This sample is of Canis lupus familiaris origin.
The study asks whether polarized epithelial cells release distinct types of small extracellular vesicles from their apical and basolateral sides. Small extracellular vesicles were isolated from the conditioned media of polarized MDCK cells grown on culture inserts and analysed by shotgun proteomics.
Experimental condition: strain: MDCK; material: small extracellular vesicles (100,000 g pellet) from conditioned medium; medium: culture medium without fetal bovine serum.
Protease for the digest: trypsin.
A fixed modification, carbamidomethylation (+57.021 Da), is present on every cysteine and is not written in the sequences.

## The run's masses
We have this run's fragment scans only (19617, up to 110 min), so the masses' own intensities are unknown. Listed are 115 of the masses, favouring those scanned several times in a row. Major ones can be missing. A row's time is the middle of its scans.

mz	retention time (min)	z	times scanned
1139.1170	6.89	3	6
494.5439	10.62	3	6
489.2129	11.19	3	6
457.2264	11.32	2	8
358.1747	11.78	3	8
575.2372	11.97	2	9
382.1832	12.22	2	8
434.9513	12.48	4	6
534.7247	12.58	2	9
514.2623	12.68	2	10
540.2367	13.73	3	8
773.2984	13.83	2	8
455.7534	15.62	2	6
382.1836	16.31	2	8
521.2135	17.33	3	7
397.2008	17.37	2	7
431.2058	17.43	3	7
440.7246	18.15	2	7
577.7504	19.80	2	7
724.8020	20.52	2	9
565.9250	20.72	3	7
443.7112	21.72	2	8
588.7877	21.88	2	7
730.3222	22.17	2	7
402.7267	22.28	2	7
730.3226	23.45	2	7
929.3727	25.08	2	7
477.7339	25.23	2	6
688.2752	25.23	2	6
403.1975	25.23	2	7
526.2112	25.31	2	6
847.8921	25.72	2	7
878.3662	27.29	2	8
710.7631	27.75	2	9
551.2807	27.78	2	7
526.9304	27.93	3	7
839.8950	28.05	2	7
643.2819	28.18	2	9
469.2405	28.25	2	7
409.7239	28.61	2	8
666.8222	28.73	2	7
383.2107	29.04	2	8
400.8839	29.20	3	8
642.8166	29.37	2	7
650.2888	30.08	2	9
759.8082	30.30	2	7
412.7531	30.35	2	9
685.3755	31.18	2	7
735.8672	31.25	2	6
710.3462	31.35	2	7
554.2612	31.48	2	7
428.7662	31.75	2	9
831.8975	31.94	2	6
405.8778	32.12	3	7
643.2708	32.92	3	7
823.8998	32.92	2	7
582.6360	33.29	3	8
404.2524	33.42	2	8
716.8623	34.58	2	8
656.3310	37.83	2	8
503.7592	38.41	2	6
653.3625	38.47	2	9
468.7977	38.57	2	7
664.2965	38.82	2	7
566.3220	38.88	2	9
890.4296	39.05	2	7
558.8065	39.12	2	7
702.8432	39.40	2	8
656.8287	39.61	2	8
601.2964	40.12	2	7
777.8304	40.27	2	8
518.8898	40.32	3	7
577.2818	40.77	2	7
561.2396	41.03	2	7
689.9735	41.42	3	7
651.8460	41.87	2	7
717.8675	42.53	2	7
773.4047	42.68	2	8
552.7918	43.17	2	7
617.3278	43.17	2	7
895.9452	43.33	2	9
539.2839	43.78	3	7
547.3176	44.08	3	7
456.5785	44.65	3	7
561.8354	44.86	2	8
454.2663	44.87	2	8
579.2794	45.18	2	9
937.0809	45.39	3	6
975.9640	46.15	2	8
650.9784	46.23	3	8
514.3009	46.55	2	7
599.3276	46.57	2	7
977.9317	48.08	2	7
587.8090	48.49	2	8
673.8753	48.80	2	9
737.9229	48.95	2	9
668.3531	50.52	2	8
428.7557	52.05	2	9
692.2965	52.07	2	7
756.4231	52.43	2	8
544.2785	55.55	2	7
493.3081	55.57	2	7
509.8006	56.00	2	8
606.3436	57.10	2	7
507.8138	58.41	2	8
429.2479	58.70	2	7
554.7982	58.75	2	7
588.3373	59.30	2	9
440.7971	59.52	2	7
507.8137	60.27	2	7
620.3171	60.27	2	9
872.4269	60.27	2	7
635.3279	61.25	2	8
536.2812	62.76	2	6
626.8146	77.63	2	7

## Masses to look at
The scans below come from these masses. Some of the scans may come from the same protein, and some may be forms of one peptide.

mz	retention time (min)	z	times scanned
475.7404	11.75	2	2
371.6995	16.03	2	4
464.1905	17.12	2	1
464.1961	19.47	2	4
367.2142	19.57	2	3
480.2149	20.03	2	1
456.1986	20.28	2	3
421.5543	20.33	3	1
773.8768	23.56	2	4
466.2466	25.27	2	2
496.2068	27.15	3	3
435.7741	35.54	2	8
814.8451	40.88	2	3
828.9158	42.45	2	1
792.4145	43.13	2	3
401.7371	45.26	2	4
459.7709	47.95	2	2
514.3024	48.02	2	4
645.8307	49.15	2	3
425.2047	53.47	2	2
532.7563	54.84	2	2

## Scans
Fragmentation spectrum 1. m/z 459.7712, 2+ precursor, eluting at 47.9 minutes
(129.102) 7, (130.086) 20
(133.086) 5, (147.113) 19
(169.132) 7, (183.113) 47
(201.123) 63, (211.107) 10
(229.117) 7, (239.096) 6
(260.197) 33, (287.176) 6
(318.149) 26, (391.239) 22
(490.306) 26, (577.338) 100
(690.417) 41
Likeliest peptide: EVISVMLK
P(correct): 0.99
Protein: Transcobalamin-2 (TCN2, A0A8C0RQ11)
Annotated peaks:
(129.102) 7 <y1-H2O>, (130.086) 20 <y1-NH3>
(133.086) 5 <none>, (147.113) 19 <y1>
(169.132) 7 <none>, (183.113) 47 <none>
(201.123) 63 <a2>, (211.107) 10 <b2-H2O>
(229.117) 7 <b2>, (239.096) 6 <none>
(260.197) 33 <y2>, (287.176) 6 <none>
(318.149) 26 <internal-SVM>, (391.239) 22 <y3>
(490.306) 26 <y4>, (577.338) 100 <y5>
(690.417) 41 <y6>

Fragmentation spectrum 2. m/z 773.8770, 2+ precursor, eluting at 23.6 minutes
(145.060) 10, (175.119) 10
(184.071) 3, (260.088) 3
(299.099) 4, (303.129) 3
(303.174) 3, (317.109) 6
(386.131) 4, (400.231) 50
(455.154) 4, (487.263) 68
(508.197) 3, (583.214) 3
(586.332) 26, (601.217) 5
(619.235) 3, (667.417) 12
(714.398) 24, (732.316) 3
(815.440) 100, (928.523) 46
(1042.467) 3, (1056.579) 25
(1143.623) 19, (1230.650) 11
Likeliest peptide: GSGDSSQITQVSPQR
P(correct): 0.99
Protein: Integrin beta (ITGB3, A0A8C0S4J3)
Annotated peaks:
(145.060) 10 <b2>, (175.119) 10 <y1>
(184.071) 3 <b3-H2O>, (260.088) 3 <internal-SGD>
(299.099) 4 <b4-H2O>, (303.129) 3 <internal-SSQ>
(303.174) 3 <y2>, (317.109) 6 <b4>
(386.131) 4 <b5-H2O>, (400.231) 50 <y3>
(455.154) 4 <none>, (487.263) 68 <y4>
(508.197) 3 <none>, (583.214) 3 <none>
(586.332) 26 <y5>, (601.217) 5 <b7-H2O>
(619.235) 3 <b7>, (667.417) 12 <none>
(714.398) 24 <y6>, (732.316) 3 <b8>
(815.440) 100 <y7>, (928.523) 46 <y8>
(1042.467) 3 <none>, (1056.579) 25 <y9>
(1143.623) 19 <y10>, (1230.650) 11 <y11>

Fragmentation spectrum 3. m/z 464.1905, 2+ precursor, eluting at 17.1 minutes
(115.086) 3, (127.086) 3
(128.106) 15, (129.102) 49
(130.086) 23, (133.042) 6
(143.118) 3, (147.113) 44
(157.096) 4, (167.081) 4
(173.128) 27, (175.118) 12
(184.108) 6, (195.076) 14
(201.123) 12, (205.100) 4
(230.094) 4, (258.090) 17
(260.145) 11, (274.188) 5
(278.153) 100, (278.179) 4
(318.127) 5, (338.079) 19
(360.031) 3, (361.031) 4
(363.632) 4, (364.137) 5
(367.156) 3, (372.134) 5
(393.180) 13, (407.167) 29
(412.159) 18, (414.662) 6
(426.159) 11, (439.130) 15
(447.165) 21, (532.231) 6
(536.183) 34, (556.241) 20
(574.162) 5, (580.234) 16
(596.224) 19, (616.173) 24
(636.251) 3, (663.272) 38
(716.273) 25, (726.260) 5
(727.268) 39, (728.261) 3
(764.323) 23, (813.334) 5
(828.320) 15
Likeliest peptide: NPCYDMK
P(correct): 0.99
Protein: Integrin beta (ITGB3, A0A8C0S4J3)
Annotated peaks:
(115.086) 3 <none>, (127.086) 3 <none>
(128.106) 15 <none>, (129.102) 49 <y1-H2O>
(130.086) 23 <y1-NH3>, (133.042) 6 <C(cam) immonium>
(143.118) 3 <none>, (147.113) 44 <y1>
(157.096) 4 <none>, (167.081) 4 <none>
(173.128) 27 <none>, (175.118) 12 <none>
(184.108) 6 <a2>, (195.076) 14 <b2-NH3>
(201.123) 12 <none>, (205.100) 4 <none>
(230.094) 4 <none>, (258.090) 17 <none>
(260.145) 11 <y2-H2O>, (274.188) 5 <none>
(278.153) 100 <y2>, (278.179) 4 <none>
(318.127) 5 <none>, (338.079) 19 <none>
(360.031) 3 <none>, (361.031) 4 <none>
(363.632) 4 <none>, (364.137) 5 <none>
(367.156) 3 <none>, (372.134) 5 <b3>
(393.180) 13 <y3>, (407.167) 29 <y6 2+>
(412.159) 18 <none>, (414.662) 6 <none>
(426.159) 11 <none>, (439.130) 15 <internal-CYD>
(447.165) 21 <none>, (532.231) 6 <none>
(536.183) 34 <internal-PCYD>, (556.241) 20 <y4>
(574.162) 5 <none>, (580.234) 16 <none>
(596.224) 19 <none>, (616.173) 24 <none>
(636.251) 3 <none>, (663.272) 38 <none>
(716.273) 25 <y5>, (726.260) 5 <none>
(727.268) 39 <none>, (728.261) 3 <none>
(764.323) 23 <none>, (813.334) 5 <y6>
(828.320) 15 <none>

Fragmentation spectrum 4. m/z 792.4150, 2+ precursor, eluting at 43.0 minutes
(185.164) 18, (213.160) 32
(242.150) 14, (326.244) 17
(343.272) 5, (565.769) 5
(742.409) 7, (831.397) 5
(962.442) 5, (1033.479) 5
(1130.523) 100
Likeliest peptide: VLLQPAMENPSQTR
P(correct): 0.90
Protein: Transcobalamin-2 (TCN2, A0A8C0RQ11)
Annotated peaks:
(185.164) 18 <a2>, (213.160) 32 <b2>
(242.150) 14 <internal-LQ>, (326.244) 17 <b3>
(343.272) 5 <none>, (565.769) 5 <y10 2+>
(742.409) 7 <none>, (831.397) 5 <y7>
(962.442) 5 <y8>, (1033.479) 5 <y9>
(1130.523) 100 <y10>

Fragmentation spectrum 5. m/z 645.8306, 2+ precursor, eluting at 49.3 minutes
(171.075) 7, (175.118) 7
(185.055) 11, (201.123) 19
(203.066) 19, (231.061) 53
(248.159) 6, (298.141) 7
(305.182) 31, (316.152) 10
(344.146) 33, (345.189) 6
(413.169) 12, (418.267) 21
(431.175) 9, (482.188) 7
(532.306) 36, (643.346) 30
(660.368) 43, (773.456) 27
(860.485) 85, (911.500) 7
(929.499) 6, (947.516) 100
Likeliest peptide: DDLSSIQNLGTK
P(correct): 0.99
Protein: Integrin beta (ITGB3, A0A8C0S4J3)
Annotated peaks:
(171.075) 7 <none>, (175.118) 7 <none>
(185.055) 11 <none>, (201.123) 19 <internal-LS>
(203.066) 19 <a2>, (231.061) 53 <b2>
(248.159) 6 <y2>, (298.141) 7 <none>
(305.182) 31 <y3>, (316.152) 10 <a3>
(344.146) 33 <b3>, (345.189) 6 <none>
(413.169) 12 <b4-H2O>, (418.267) 21 <y4>
(431.175) 9 <b4>, (482.188) 7 <none>
(532.306) 36 <y5>, (643.346) 30 <y6-NH3>
(660.368) 43 <y6>, (773.456) 27 <y7>
(860.485) 85 <y8>, (911.500) 7 <none>
(929.499) 6 <y9-H2O>, (947.516) 100 <y9>

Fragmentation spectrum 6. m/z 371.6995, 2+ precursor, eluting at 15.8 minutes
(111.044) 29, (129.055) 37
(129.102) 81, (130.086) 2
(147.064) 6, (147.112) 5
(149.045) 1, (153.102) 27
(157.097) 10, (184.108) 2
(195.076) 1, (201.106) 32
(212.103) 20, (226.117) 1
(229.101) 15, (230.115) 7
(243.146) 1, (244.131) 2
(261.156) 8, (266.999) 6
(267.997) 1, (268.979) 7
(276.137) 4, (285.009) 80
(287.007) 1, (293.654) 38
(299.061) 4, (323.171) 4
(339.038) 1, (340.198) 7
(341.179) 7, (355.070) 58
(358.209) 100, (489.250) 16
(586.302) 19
Likeliest peptide: GVPMPNK
P(correct): 0.99
Protein: Alpha-2-macroglobulin (A2M, Q7SIH1, Bos taurus), a common contaminant
Annotated peaks:
(111.044) 29 <none>, (129.055) 37 <none>
(129.102) 81 <a2>, (130.086) 2 <y1-NH3>
(147.064) 6 <none>, (147.112) 5 <y1>
(149.045) 1 <none>, (153.102) 27 <none>
(157.097) 10 <b2>, (184.108) 2 <internal-PN-CO>
(195.076) 1 <none>, (201.106) 32 <internal-PM-CO>
(212.103) 20 <internal-PN>, (226.117) 1 <none>
(229.101) 15 <internal-PM>, (230.115) 7 <none>
(243.146) 1 <y2-H2O>, (244.131) 2 <y2-NH3>
(261.156) 8 <y2>, (266.999) 6 <none>
(267.997) 1 <none>, (268.979) 7 <none>
(276.137) 4 <none>, (285.009) 80 <none>
(287.007) 1 <none>, (293.654) 38 <y5 2+>
(299.061) 4 <none>, (323.171) 4 <none>
(339.038) 1 <none>, (340.198) 7 <y3-H2O>
(341.179) 7 <y3-NH3>, (355.070) 58 <none>
(358.209) 100 <y3>, (489.250) 16 <y4>
(586.302) 19 <y5>

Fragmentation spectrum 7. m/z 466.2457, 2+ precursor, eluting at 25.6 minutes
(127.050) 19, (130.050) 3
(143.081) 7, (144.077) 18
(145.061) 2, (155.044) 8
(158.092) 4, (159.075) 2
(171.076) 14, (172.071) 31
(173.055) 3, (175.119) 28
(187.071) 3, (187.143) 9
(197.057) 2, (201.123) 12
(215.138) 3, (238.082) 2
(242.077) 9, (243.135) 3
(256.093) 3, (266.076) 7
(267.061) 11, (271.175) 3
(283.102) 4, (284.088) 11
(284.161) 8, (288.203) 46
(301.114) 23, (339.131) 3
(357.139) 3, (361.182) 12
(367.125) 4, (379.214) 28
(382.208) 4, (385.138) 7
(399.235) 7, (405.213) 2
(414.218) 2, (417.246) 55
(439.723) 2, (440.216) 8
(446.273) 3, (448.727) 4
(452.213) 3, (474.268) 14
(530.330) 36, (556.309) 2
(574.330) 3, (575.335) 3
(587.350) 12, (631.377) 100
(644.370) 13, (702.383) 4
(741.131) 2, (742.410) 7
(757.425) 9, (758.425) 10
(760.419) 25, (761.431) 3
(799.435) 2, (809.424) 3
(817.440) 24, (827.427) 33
Likeliest peptide: NGETIELR
P(correct): 0.99
Protein: Transcobalamin-2 (TCN2, A0A8C0RQ11)
Annotated peaks:
(127.050) 19 <none>, (130.050) 3 <none>
(143.081) 7 <none>, (144.077) 18 <a2>
(145.061) 2 <none>, (155.044) 8 <b2-NH3>
(158.092) 4 <y1-NH3>, (159.075) 2 <internal-GE-CO>
(171.076) 14 <none>, (172.071) 31 <b2>
(173.055) 3 <none>, (175.119) 28 <y1>
(187.071) 3 <internal-GE>, (187.143) 9 <internal-TI-CO>
(197.057) 2 <none>, (201.123) 12 <none>
(215.138) 3 <internal-TI>, (238.082) 2 <none>
(242.077) 9 <none>, (243.135) 3 <internal-IE>
(256.093) 3 <none>, (266.076) 7 <none>
(267.061) 11 <none>, (271.175) 3 <y2-NH3>
(283.102) 4 <b3-H2O>, (284.088) 11 <b3-NH3>
(284.161) 8 <none>, (288.203) 46 <y2>
(301.114) 23 <b3>, (339.131) 3 <none>
(357.139) 3 <none>, (361.182) 12 <none>
(367.125) 4 <none>, (379.214) 28 <none>
(382.208) 4 <none>, (385.138) 7 <b4-NH3>
(399.235) 7 <y3-H2O>, (405.213) 2 <none>
(414.218) 2 <none>, (417.246) 55 <y3>
(439.723) 2 <none>, (440.216) 8 <none>
(446.273) 3 <none>, (448.727) 4 <none>
(452.213) 3 <none>, (474.268) 14 <none>
(530.330) 36 <y4>, (556.309) 2 <none>
(574.330) 3 <none>, (575.335) 3 <none>
(587.350) 12 <none>, (631.377) 100 <y5>
(644.370) 13 <none>, (702.383) 4 <none>
(741.131) 2 <none>, (742.410) 7 <y6-H2O>
(757.425) 9 <none>, (758.425) 10 <none>
(760.419) 25 <y6>, (761.431) 3 <none>
(799.435) 2 <y7-H2O>, (809.424) 3 <none>
(817.440) 24 <y7>, (827.427) 33 <none>

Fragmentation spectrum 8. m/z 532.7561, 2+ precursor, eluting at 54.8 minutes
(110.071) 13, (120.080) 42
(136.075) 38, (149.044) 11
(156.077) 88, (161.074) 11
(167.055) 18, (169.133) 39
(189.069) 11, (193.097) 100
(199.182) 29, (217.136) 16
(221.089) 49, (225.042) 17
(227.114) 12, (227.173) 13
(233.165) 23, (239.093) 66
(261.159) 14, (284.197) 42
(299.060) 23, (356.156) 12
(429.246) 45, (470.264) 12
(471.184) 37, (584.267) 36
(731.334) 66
Likeliest peptide: GYIFIDEAH
P(correct): 0.99
Protein: Alpha-2-macroglobulin (A2M, Q7SIH1, Bos taurus), a common contaminant
Annotated peaks:
(110.071) 13 <H immonium>, (120.080) 42 <F immonium>
(136.075) 38 <Y immonium>, (149.044) 11 <none>
(156.077) 88 <y1>, (161.074) 11 <none>
(167.055) 18 <none>, (169.133) 39 <none>
(189.069) 11 <none>, (193.097) 100 <a2>
(199.182) 29 <none>, (217.136) 16 <none>
(221.089) 49 <b2>, (225.042) 17 <none>
(227.114) 12 <y2>, (227.173) 13 <none>
(233.165) 23 <internal-IF-CO>, (239.093) 66 <none>
(261.159) 14 <internal-IF>, (284.197) 42 <none>
(299.060) 23 <none>, (356.156) 12 <y3>
(429.246) 45 <none>, (470.264) 12 <none>
(471.184) 37 <y4>, (584.267) 36 <y5>
(731.334) 66 <y6>

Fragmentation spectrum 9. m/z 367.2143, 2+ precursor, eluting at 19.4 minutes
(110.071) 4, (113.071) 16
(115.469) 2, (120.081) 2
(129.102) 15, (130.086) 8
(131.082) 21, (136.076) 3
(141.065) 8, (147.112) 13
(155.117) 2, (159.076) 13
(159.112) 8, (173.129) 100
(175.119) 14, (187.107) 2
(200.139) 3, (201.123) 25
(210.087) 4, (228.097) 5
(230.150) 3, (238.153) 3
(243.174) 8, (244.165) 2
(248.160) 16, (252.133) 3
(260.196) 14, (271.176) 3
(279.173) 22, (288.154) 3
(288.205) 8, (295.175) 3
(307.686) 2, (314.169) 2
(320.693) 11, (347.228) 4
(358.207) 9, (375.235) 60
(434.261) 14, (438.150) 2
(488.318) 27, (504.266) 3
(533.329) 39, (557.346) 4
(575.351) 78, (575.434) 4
Likeliest peptide: GTSLSIR
P(correct): 0.98
Protein: Alpha-2-macroglobulin (A2M, Q7SIH1, Bos taurus), a common contaminant
Annotated peaks:
(110.071) 4 <none>, (113.071) 16 <none>
(115.469) 2 <none>, (120.081) 2 <none>
(129.102) 15 <none>, (130.086) 8 <none>
(131.082) 21 <a2>, (136.076) 3 <none>
(141.065) 8 <b2-H2O>, (147.112) 13 <none>
(155.117) 2 <none>, (159.076) 13 <b2>
(159.112) 8 <none>, (173.129) 100 <internal-SL-CO>
(175.119) 14 <y1>, (187.107) 2 <none>
(200.139) 3 <none>, (201.123) 25 <internal-SL>
(210.087) 4 <none>, (228.097) 5 <b3-H2O>
(230.150) 3 <none>, (238.153) 3 <none>
(243.174) 8 <none>, (244.165) 2 <none>
(248.160) 16 <none>, (252.133) 3 <none>
(260.196) 14 <none>, (271.176) 3 <y2-NH3>
(279.173) 22 <y5-H2O 2+>, (288.154) 3 <internal-SLS>
(288.205) 8 <y2>, (295.175) 3 <none>
(307.686) 2 <none>, (314.169) 2 <none>
(320.693) 11 <none>, (347.228) 4 <none>
(358.207) 9 <precursor-H2O 2+>, (375.235) 60 <y3>
(434.261) 14 <none>, (438.150) 2 <none>
(488.318) 27 <y4>, (504.266) 3 <none>
(533.329) 39 <none>, (557.346) 4 <y5-H2O>
(575.351) 78 <y5>, (575.434) 4 <none>

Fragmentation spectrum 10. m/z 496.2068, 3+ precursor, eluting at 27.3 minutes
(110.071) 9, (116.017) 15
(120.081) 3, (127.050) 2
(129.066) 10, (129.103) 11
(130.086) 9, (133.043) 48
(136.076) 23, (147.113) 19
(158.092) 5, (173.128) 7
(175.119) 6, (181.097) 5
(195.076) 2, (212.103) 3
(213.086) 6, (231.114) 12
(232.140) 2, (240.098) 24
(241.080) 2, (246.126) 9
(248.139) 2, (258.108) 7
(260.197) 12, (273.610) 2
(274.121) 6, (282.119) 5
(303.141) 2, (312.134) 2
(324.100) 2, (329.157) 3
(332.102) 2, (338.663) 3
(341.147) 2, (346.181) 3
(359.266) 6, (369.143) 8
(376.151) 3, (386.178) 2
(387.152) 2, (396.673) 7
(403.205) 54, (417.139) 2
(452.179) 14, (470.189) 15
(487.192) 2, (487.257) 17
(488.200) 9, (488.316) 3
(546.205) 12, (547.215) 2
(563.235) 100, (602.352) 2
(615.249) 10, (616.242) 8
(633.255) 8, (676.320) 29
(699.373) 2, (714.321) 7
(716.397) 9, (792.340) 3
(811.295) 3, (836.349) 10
Likeliest peptide: EQETYCICGNGR
P(correct): 0.99
Protein: Alpha-2-macroglobulin (A2M, Q7SIH1, Bos taurus), a common contaminant
Annotated peaks:
(110.071) 9 <none>, (116.017) 15 <none>
(120.081) 3 <none>, (127.050) 2 <none>
(129.066) 10 <none>, (129.103) 11 <none>
(130.086) 9 <none>, (133.043) 48 <C(cam) immonium>
(136.076) 23 <Y immonium>, (147.113) 19 <none>
(158.092) 5 <y1-NH3>, (173.128) 7 <none>
(175.119) 6 <y1>, (181.097) 5 <none>
(195.076) 2 <none>, (212.103) 3 <none>
(213.086) 6 <none>, (231.114) 12 <none>
(232.140) 2 <y2>, (240.098) 24 <b2-H2O>
(241.080) 2 <b2-NH3>, (246.126) 9 <internal-CI-CO>
(248.139) 2 <none>, (258.108) 7 <b2>
(260.197) 12 <none>, (273.610) 2 <y5-NH3 2+>
(274.121) 6 <internal-CI>, (282.119) 5 <y5 2+>
(303.141) 2 <none>, (312.134) 2 <none>
(324.100) 2 <internal-YC>, (329.157) 3 <y3-NH3>
(332.102) 2 <internal-CGN>, (338.663) 3 <y6 2+>
(341.147) 2 <none>, (346.181) 3 <y3>
(359.266) 6 <none>, (369.143) 8 <b3-H2O>
(376.151) 3 <none>, (386.178) 2 <y4-NH3>
(387.152) 2 <b3>, (396.673) 7 <none>
(403.205) 54 <y4>, (417.139) 2 <none>
(452.179) 14 <none>, (470.189) 15 <b4-H2O>
(487.192) 2 <none>, (487.257) 17 <none>
(488.200) 9 <b4>, (488.316) 3 <none>
(546.205) 12 <y5-NH3>, (547.215) 2 <none>
(563.235) 100 <y5>, (602.352) 2 <none>
(615.249) 10 <y10 2+>, (616.242) 8 <none>
(633.255) 8 <b5-H2O>, (676.320) 29 <y6>
(699.373) 2 <none>, (714.321) 7 <none>
(716.397) 9 <none>, (792.340) 3 <none>
(811.295) 3 <b6>, (836.349) 10 <y7>

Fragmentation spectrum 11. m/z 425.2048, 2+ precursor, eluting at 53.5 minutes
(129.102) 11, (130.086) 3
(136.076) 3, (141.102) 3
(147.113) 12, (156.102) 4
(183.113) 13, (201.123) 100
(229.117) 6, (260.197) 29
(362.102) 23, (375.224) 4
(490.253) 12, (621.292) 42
Likeliest peptide: DLMDDLK
P(correct): 0.99
Protein: Annexin (ANXA4, A0A8C0P162)
Annotated peaks:
(129.102) 11 <y1-H2O>, (130.086) 3 <y1-NH3>
(136.076) 3 <none>, (141.102) 3 <none>
(147.113) 12 <y1>, (156.102) 4 <none>
(183.113) 13 <none>, (201.123) 100 <a2>
(229.117) 6 <b2>, (260.197) 29 <y2>
(362.102) 23 <internal-MDD>, (375.224) 4 <y3>
(490.253) 12 <y4>, (621.292) 42 <y5>

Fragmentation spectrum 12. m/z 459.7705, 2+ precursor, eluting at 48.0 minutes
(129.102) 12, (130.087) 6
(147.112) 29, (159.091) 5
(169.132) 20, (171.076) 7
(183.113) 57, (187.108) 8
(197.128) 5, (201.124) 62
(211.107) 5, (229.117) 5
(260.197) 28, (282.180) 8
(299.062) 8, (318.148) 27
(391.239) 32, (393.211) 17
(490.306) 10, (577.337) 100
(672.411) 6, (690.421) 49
Same precursor as scan 1 and at about the same time. Shared peaks include that scan's b2, y1, y2, y3, y4, y5 and y6.
Likeliest peptide: EVISVMLK
P(correct): 0.99
Protein: Transcobalamin-2 (TCN2, A0A8C0RQ11)
Annotated peaks:
(129.102) 12 <y1-H2O>, (130.087) 6 <y1-NH3>
(147.112) 29 <y1>, (159.091) 5 <none>
(169.132) 20 <none>, (171.076) 7 <none>
(183.113) 57 <none>, (187.108) 8 <internal-SV>
(197.128) 5 <none>, (201.124) 62 <a2>
(211.107) 5 <b2-H2O>, (229.117) 5 <b2>
(260.197) 28 <y2>, (282.180) 8 <none>
(299.062) 8 <none>, (318.148) 27 <internal-SVM>
(391.239) 32 <y3>, (393.211) 17 <none>
(490.306) 10 <y4>, (577.337) 100 <y5>
(672.411) 6 <y6-H2O>, (690.421) 49 <y6>

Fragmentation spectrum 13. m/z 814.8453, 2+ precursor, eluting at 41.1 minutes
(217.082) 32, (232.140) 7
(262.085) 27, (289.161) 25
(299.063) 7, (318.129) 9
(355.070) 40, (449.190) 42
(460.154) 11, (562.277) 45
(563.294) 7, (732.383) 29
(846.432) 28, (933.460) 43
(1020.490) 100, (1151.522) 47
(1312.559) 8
Likeliest peptide: TDTCMSSNGLLCGGR
P(correct): 0.99
Protein: Integrin beta (ITGB3, A0A8C0S4J3)
Annotated peaks:
(217.082) 32 <b2>, (232.140) 7 <y2>
(262.085) 27 <internal-TC>, (289.161) 25 <y3>
(299.063) 7 <none>, (318.129) 9 <b3>
(355.070) 40 <none>, (449.190) 42 <y4>
(460.154) 11 <b4-H2O>, (562.277) 45 <y5>
(563.294) 7 <none>, (732.383) 29 <y7>
(846.432) 28 <y8>, (933.460) 43 <y9>
(1020.490) 100 <y10>, (1151.522) 47 <y11>
(1312.559) 8 <none>

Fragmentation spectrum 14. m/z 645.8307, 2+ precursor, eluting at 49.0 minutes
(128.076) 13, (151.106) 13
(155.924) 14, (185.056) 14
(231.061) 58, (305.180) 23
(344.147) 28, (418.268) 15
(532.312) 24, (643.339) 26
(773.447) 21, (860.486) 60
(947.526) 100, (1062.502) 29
Same precursor as scan 5 and at about the same time. The peaks in common include that scan's b2, b3, y3, y4, y5, y7, y8 and y9.
Likeliest peptide: DDLSSIQNLGTK
P(correct): 0.99
Protein: Integrin beta (ITGB3, A0A8C0S4J3)
Annotated peaks:
(128.076) 13 <none>, (151.106) 13 <none>
(155.924) 14 <none>, (185.056) 14 <none>
(231.061) 58 <b2>, (305.180) 23 <y3>
(344.147) 28 <b3>, (418.268) 15 <y4>
(532.312) 24 <y5>, (643.339) 26 <y6-NH3>
(773.447) 21 <y7>, (860.486) 60 <y8>
(947.526) 100 <y9>, (1062.502) 29 <none>

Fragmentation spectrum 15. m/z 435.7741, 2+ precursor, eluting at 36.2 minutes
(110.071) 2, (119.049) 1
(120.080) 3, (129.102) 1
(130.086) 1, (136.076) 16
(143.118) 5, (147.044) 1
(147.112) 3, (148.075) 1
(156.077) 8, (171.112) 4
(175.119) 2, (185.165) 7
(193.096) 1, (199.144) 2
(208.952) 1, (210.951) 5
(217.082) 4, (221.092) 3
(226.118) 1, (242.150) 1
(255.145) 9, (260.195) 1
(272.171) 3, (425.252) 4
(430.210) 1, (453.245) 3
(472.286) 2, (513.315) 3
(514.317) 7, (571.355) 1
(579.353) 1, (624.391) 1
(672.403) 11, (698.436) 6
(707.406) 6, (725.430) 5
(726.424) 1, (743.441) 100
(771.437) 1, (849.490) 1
Likeliest peptide: none found

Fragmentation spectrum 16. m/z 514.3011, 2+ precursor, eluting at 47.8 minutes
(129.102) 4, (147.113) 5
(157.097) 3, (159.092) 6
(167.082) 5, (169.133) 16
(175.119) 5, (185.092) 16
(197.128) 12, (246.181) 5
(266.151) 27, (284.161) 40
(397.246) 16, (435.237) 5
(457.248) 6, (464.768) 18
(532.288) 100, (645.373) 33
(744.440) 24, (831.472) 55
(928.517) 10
Likeliest peptide: VPSVLPPYR
P(correct): 0.99
Protein: Transcobalamin-2 (TCN2, A0A8C0RQ11)
Annotated peaks:
(129.102) 4 <none>, (147.113) 5 <none>
(157.097) 3 <internal-PS-CO>, (159.092) 6 <none>
(167.082) 5 <internal-PS-H2O>, (169.133) 16 <a2>
(175.119) 5 <y1>, (185.092) 16 <internal-PS>
(197.128) 12 <b2>, (246.181) 5 <none>
(266.151) 27 <b3-H2O>, (284.161) 40 <b3>
(397.246) 16 <internal-PSVL>, (435.237) 5 <y3>
(457.248) 6 <none>, (464.768) 18 <y8 2+>
(532.288) 100 <y4>, (645.373) 33 <y5>
(744.440) 24 <y6>, (831.472) 55 <y7>
(928.517) 10 <y8>

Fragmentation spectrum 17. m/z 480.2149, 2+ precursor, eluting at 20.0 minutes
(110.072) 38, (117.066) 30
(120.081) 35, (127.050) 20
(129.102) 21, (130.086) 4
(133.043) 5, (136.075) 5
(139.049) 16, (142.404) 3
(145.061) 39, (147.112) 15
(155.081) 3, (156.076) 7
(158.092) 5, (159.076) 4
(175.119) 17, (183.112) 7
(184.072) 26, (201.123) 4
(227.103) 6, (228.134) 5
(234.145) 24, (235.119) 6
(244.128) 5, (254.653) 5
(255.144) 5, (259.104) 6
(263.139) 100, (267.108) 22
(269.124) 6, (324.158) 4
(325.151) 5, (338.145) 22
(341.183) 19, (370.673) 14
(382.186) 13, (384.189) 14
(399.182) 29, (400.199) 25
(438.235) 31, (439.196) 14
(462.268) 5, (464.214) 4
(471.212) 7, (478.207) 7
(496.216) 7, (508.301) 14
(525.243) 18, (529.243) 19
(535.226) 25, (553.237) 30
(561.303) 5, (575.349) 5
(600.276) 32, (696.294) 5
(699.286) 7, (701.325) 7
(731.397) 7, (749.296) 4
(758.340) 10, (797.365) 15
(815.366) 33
Likeliest peptide: GSGGTAEHPF
P(correct): 0.99
Protein: Alpha-2-macroglobulin (A2M, Q7SIH1, Bos taurus), a common contaminant
Annotated peaks:
(110.072) 38 <H immonium>, (117.066) 30 <a2>
(120.081) 35 <F immonium>, (127.050) 20 <b2-H2O>
(129.102) 21 <none>, (130.086) 4 <none>
(133.043) 5 <none>, (136.075) 5 <none>
(139.049) 16 <none>, (142.404) 3 <none>
(145.061) 39 <b2>, (147.112) 15 <none>
(155.081) 3 <none>, (156.076) 7 <none>
(158.092) 5 <none>, (159.076) 4 <internal-GT>
(175.119) 17 <none>, (183.112) 7 <none>
(184.072) 26 <b3-H2O>, (201.123) 4 <none>
(227.103) 6 <none>, (228.134) 5 <none>
(234.145) 24 <none>, (235.119) 6 <internal-HP>
(244.128) 5 <none>, (254.653) 5 <none>
(255.144) 5 <none>, (259.104) 6 <b4>
(263.139) 100 <y2>, (267.108) 22 <internal-EH>
(269.124) 6 <none>, (324.158) 4 <none>
(325.151) 5 <none>, (338.145) 22 <internal-AEH>
(341.183) 19 <none>, (370.673) 14 <y7-H2O 2+>
(382.186) 13 <y3-H2O>, (384.189) 14 <none>
(399.182) 29 <y8-H2O 2+>, (400.199) 25 <y3>
(438.235) 31 <none>, (439.196) 14 <internal-TAEH>
(462.268) 5 <none>, (464.214) 4 <none>
(471.212) 7 <precursor-H2O 2+>, (478.207) 7 <none>
(496.216) 7 <none>, (508.301) 14 <none>
(525.243) 18 <none>, (529.243) 19 <y4>
(535.226) 25 <none>, (553.237) 30 <none>
(561.303) 5 <none>, (575.349) 5 <none>
(600.276) 32 <y5>, (696.294) 5 <none>
(699.286) 7 <none>, (701.325) 7 <y6>
(731.397) 7 <none>, (749.296) 4 <none>
(758.340) 10 <y7>, (797.365) 15 <y8-H2O>
(815.366) 33 <y8>

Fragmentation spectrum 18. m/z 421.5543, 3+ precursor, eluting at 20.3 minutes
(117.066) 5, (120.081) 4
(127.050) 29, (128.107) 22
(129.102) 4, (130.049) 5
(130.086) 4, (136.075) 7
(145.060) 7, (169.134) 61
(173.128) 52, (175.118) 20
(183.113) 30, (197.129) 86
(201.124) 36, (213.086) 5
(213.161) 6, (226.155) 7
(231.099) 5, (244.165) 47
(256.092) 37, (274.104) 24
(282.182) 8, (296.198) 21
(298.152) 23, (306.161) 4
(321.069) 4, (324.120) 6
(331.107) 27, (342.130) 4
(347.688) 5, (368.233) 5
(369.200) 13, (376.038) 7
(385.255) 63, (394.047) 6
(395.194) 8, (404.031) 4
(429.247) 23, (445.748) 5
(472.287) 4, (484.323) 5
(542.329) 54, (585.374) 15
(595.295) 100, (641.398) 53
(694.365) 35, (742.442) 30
Likeliest peptide: GSEVPVVPEHGR
P(correct): 0.99
Protein: Alpha-2-macroglobulin (A2M, Q7SIH1, Bos taurus), a common contaminant
Annotated peaks:
(117.066) 5 <a2>, (120.081) 4 <none>
(127.050) 29 <b2-H2O>, (128.107) 22 <none>
(129.102) 4 <none>, (130.049) 5 <none>
(130.086) 4 <none>, (136.075) 7 <none>
(145.060) 7 <b2>, (169.134) 61 <none>
(173.128) 52 <none>, (175.118) 20 <y1>
(183.113) 30 <none>, (197.129) 86 <none>
(201.124) 36 <none>, (213.086) 5 <none>
(213.161) 6 <none>, (226.155) 7 <none>
(231.099) 5 <none>, (244.165) 47 <none>
(256.092) 37 <b3-H2O>, (274.104) 24 <b3>
(282.182) 8 <none>, (296.198) 21 <internal-VPV>
(298.152) 23 <y5 2+>, (306.161) 4 <none>
(321.069) 4 <none>, (324.120) 6 <none>
(331.107) 27 <none>, (342.130) 4 <none>
(347.688) 5 <y6 2+>, (368.233) 5 <none>
(369.200) 13 <y3>, (376.038) 7 <none>
(385.255) 63 <none>, (394.047) 6 <none>
(395.194) 8 <none>, (404.031) 4 <none>
(429.247) 23 <none>, (445.748) 5 <y8 2+>
(472.287) 4 <none>, (484.323) 5 <none>
(542.329) 54 <none>, (585.374) 15 <none>
(595.295) 100 <y5>, (641.398) 53 <none>
(694.365) 35 <y6>, (742.442) 30 <none>

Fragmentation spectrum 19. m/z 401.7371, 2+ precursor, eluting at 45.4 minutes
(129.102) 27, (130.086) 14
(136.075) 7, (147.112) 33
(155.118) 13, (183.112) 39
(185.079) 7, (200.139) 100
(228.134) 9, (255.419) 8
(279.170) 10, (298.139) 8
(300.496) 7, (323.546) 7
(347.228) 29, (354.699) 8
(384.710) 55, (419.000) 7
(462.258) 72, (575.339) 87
Likeliest peptide: QVIDTVK
P(correct): 0.90
Protein: RAD21 cohesin complex component like 1 (A0A8C0MPB2)
Annotated peaks:
(129.102) 27 <y1-H2O>, (130.086) 14 <y1-NH3>
(136.075) 7 <none>, (147.112) 33 <y1>
(155.118) 13 <none>, (183.112) 39 <none>
(185.079) 7 <none>, (200.139) 100 <a2>
(228.134) 9 <b2>, (255.419) 8 <none>
(279.170) 10 <y5-H2O 2+>, (298.139) 8 <none>
(300.496) 7 <none>, (323.546) 7 <none>
(347.228) 29 <y3>, (354.699) 8 <none>
(384.710) 55 <none>, (419.000) 7 <none>
(462.258) 72 <y4>, (575.339) 87 <y5>

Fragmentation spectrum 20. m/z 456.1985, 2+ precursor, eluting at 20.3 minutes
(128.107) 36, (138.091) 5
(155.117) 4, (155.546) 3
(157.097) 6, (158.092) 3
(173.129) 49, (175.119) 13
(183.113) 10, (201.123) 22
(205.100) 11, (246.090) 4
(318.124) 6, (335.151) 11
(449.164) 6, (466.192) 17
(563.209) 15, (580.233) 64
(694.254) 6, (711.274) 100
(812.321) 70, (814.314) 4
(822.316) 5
Likeliest peptide: VTMNMCR
P(correct): 0.99
Protein: Alpha-2-macroglobulin (A2M, Q7SIH1, Bos taurus), a common contaminant
Annotated peaks:
(128.107) 36 <none>, (138.091) 5 <none>
(155.117) 4 <none>, (155.546) 3 <none>
(157.097) 6 <none>, (158.092) 3 <y1-NH3>
(173.129) 49 <a2>, (175.119) 13 <y1>
(183.113) 10 <b2-H2O>, (201.123) 22 <b2>
(205.100) 11 <none>, (246.090) 4 <internal-MN>
(318.124) 6 <y2-NH3>, (335.151) 11 <y2>
(449.164) 6 <y3-NH3>, (466.192) 17 <y3>
(563.209) 15 <y4-NH3>, (580.233) 64 <y4>
(694.254) 6 <y5-NH3>, (711.274) 100 <y5>
(812.321) 70 <y6>, (814.314) 4 <none>
(822.316) 5 <none>

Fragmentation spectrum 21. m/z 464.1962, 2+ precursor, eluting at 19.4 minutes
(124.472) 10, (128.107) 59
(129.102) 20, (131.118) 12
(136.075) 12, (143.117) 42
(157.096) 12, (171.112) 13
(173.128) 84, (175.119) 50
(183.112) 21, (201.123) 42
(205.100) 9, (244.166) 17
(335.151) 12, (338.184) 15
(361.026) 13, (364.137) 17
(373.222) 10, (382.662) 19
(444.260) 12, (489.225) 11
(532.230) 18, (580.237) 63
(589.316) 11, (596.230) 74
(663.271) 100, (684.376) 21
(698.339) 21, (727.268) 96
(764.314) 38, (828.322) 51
Compared with scan 20, the neutral mass is about 16.00 Da heavier. Shared peaks include scan 20's b2, y1, y2 and y4. Moved by the same mass: that scan's y5 to 727.268, y6 to 828.322.
Likeliest peptide: VTM(+15.99)NMCR
P(correct): 0.60
Other contenders: VTMNM(+15.99)CR - 0.40
Protein: Alpha-2-macroglobulin (A2M, Q7SIH1, Bos taurus), a common contaminant
Annotated peaks for the leading candidate:
(124.472) 10 <none>, (128.107) 59 <none>
(129.102) 20 <none>, (131.118) 12 <none>
(136.075) 12 <none>, (143.117) 42 <none>
(157.096) 12 <none>, (171.112) 13 <none>
(173.128) 84 <a2>, (175.119) 50 <y1>
(183.112) 21 <b2-H2O>, (201.123) 42 <b2>
(205.100) 9 <none>, (244.166) 17 <none>
(335.151) 12 <y2>, (338.184) 15 <none>
(361.026) 13 <none>, (364.137) 17 <y5 2+>
(373.222) 10 <none>, (382.662) 19 <none>
(444.260) 12 <none>, (489.225) 11 <none>
(532.230) 18 <none>, (580.237) 63 <y4>
(589.316) 11 <none>, (596.230) 74 <none>
(663.271) 100 <y5-CH4SO>, (684.376) 21 <none>
(698.339) 21 <none>, (727.268) 96 <y5>
(764.314) 38 <y6-CH4SO>, (828.322) 51 <y6>

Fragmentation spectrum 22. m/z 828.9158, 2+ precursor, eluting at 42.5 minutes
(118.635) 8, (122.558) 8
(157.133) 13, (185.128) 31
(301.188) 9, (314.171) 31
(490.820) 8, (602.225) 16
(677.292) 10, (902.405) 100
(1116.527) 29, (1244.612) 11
Likeliest peptide: ALEVQTLPQTCDGPK
P(correct): 0.99
Protein: Alpha-2-macroglobulin (A2M, Q7SIH1, Bos taurus), a common contaminant
Annotated peaks:
(118.635) 8 <none>, (122.558) 8 <none>
(157.133) 13 <a2>, (185.128) 31 <b2>
(301.188) 9 <y3>, (314.171) 31 <b3>
(490.820) 8 <none>, (602.225) 16 <internal-PQTCD>
(677.292) 10 <y6>, (902.405) 100 <y8>
(1116.527) 29 <y10>, (1244.612) 11 <none>

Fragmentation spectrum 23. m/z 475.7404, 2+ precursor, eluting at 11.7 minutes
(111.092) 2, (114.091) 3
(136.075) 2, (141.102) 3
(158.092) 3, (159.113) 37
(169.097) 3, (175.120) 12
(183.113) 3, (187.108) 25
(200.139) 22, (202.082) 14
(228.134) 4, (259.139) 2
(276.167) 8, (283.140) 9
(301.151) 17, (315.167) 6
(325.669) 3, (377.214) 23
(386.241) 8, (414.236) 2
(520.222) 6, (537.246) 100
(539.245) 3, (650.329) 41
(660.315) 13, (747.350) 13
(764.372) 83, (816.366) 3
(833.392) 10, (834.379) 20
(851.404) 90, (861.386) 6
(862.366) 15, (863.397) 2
Likeliest peptide: VSNICTTR
P(correct): 0.99
Protein: Integrin beta (ITGB3, A0A8C0S4J3)
Annotated peaks:
(111.092) 2 <none>, (114.091) 3 <none>
(136.075) 2 <none>, (141.102) 3 <none>
(158.092) 3 <y1-NH3>, (159.113) 37 <a2>
(169.097) 3 <b2-H2O>, (175.120) 12 <y1>
(183.113) 3 <none>, (187.108) 25 <b2>
(200.139) 22 <internal-NI-CO>, (202.082) 14 <internal-SN>
(228.134) 4 <internal-NI>, (259.139) 2 <y2-NH3>
(276.167) 8 <y2>, (283.140) 9 <b3-H2O>
(301.151) 17 <b3>, (315.167) 6 <internal-SNI>
(325.669) 3 <y5 2+>, (377.214) 23 <y3>
(386.241) 8 <a4>, (414.236) 2 <b4>
(520.222) 6 <y4-NH3>, (537.246) 100 <y4>
(539.245) 3 <none>, (650.329) 41 <y5>
(660.315) 13 <none>, (747.350) 13 <y6-NH3>
(764.372) 83 <y6>, (816.366) 3 <none>
(833.392) 10 <y7-H2O>, (834.379) 20 <y7-NH3>
(851.404) 90 <y7>, (861.386) 6 <none>
(862.366) 15 <none>, (863.397) 2 <none>

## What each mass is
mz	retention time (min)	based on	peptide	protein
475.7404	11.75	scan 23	VSNICTTR	ITGB3
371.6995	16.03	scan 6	GVPMPNK	A2M of Bos taurus, a contaminant
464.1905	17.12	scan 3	NPCYDMK	ITGB3
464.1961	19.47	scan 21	VTM(+15.99)NMCR (site uncertain)	A2M of Bos taurus, a contaminant
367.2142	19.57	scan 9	GTSLSIR	A2M of Bos taurus, a contaminant
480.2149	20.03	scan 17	GSGGTAEHPF	A2M of Bos taurus, a contaminant
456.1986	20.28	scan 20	VTMNMCR	A2M of Bos taurus, a contaminant
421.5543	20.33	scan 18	GSEVPVVPEHGR	A2M of Bos taurus, a contaminant
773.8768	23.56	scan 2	GSGDSSQITQVSPQR	ITGB3
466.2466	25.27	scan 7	NGETIELR	TCN2
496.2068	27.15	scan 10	EQETYCICGNGR	A2M of Bos taurus, a contaminant
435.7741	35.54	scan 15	unassigned	-
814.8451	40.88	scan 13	TDTCMSSNGLLCGGR	ITGB3
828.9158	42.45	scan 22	ALEVQTLPQTCDGPK	A2M of Bos taurus, a contaminant
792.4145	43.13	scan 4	VLLQPAMENPSQTR	TCN2
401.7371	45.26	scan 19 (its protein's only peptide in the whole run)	QVIDTVK	RAD21 cohesin complex component like 1 (A0A8C0MPB2) (rests on one peptide)
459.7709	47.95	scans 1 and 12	EVISVMLK	TCN2
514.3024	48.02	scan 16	VPSVLPPYR	TCN2
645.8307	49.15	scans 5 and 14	DDLSSIQNLGTK	ITGB3
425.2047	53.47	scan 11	DLMDDLK	ANXA4
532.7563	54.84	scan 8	GYIFIDEAH	A2M of Bos taurus, a contaminant

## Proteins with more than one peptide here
- Scans 1, 4, 7, 12 and 16: 4 peptides of Transcobalamin-2 (TCN2, A0A8C0RQ11). These scans cover residues 319-349 and 421-428 of its 432 residues.
- Scans 2, 3, 5, 13, 14 and 23: 5 peptides of Integrin beta (ITGB3, A0A8C0S4J3). These scans cover residues 158-165, 230-244, 283-294, 332-338 and 721-735 of its 919 residues.
- Scans 6, 8, 9, 10, 17, 18, 20, 21 and 22: 8 peptides of Alpha-2-macroglobulin (A2M, Q7SIH1, Bos taurus), a common contaminant. These scans cover residues 210-219, 264-270, 376-382, 416-422, 843-854, 885-896, 1091-1099 and 1379-1393 of its 1510 residues.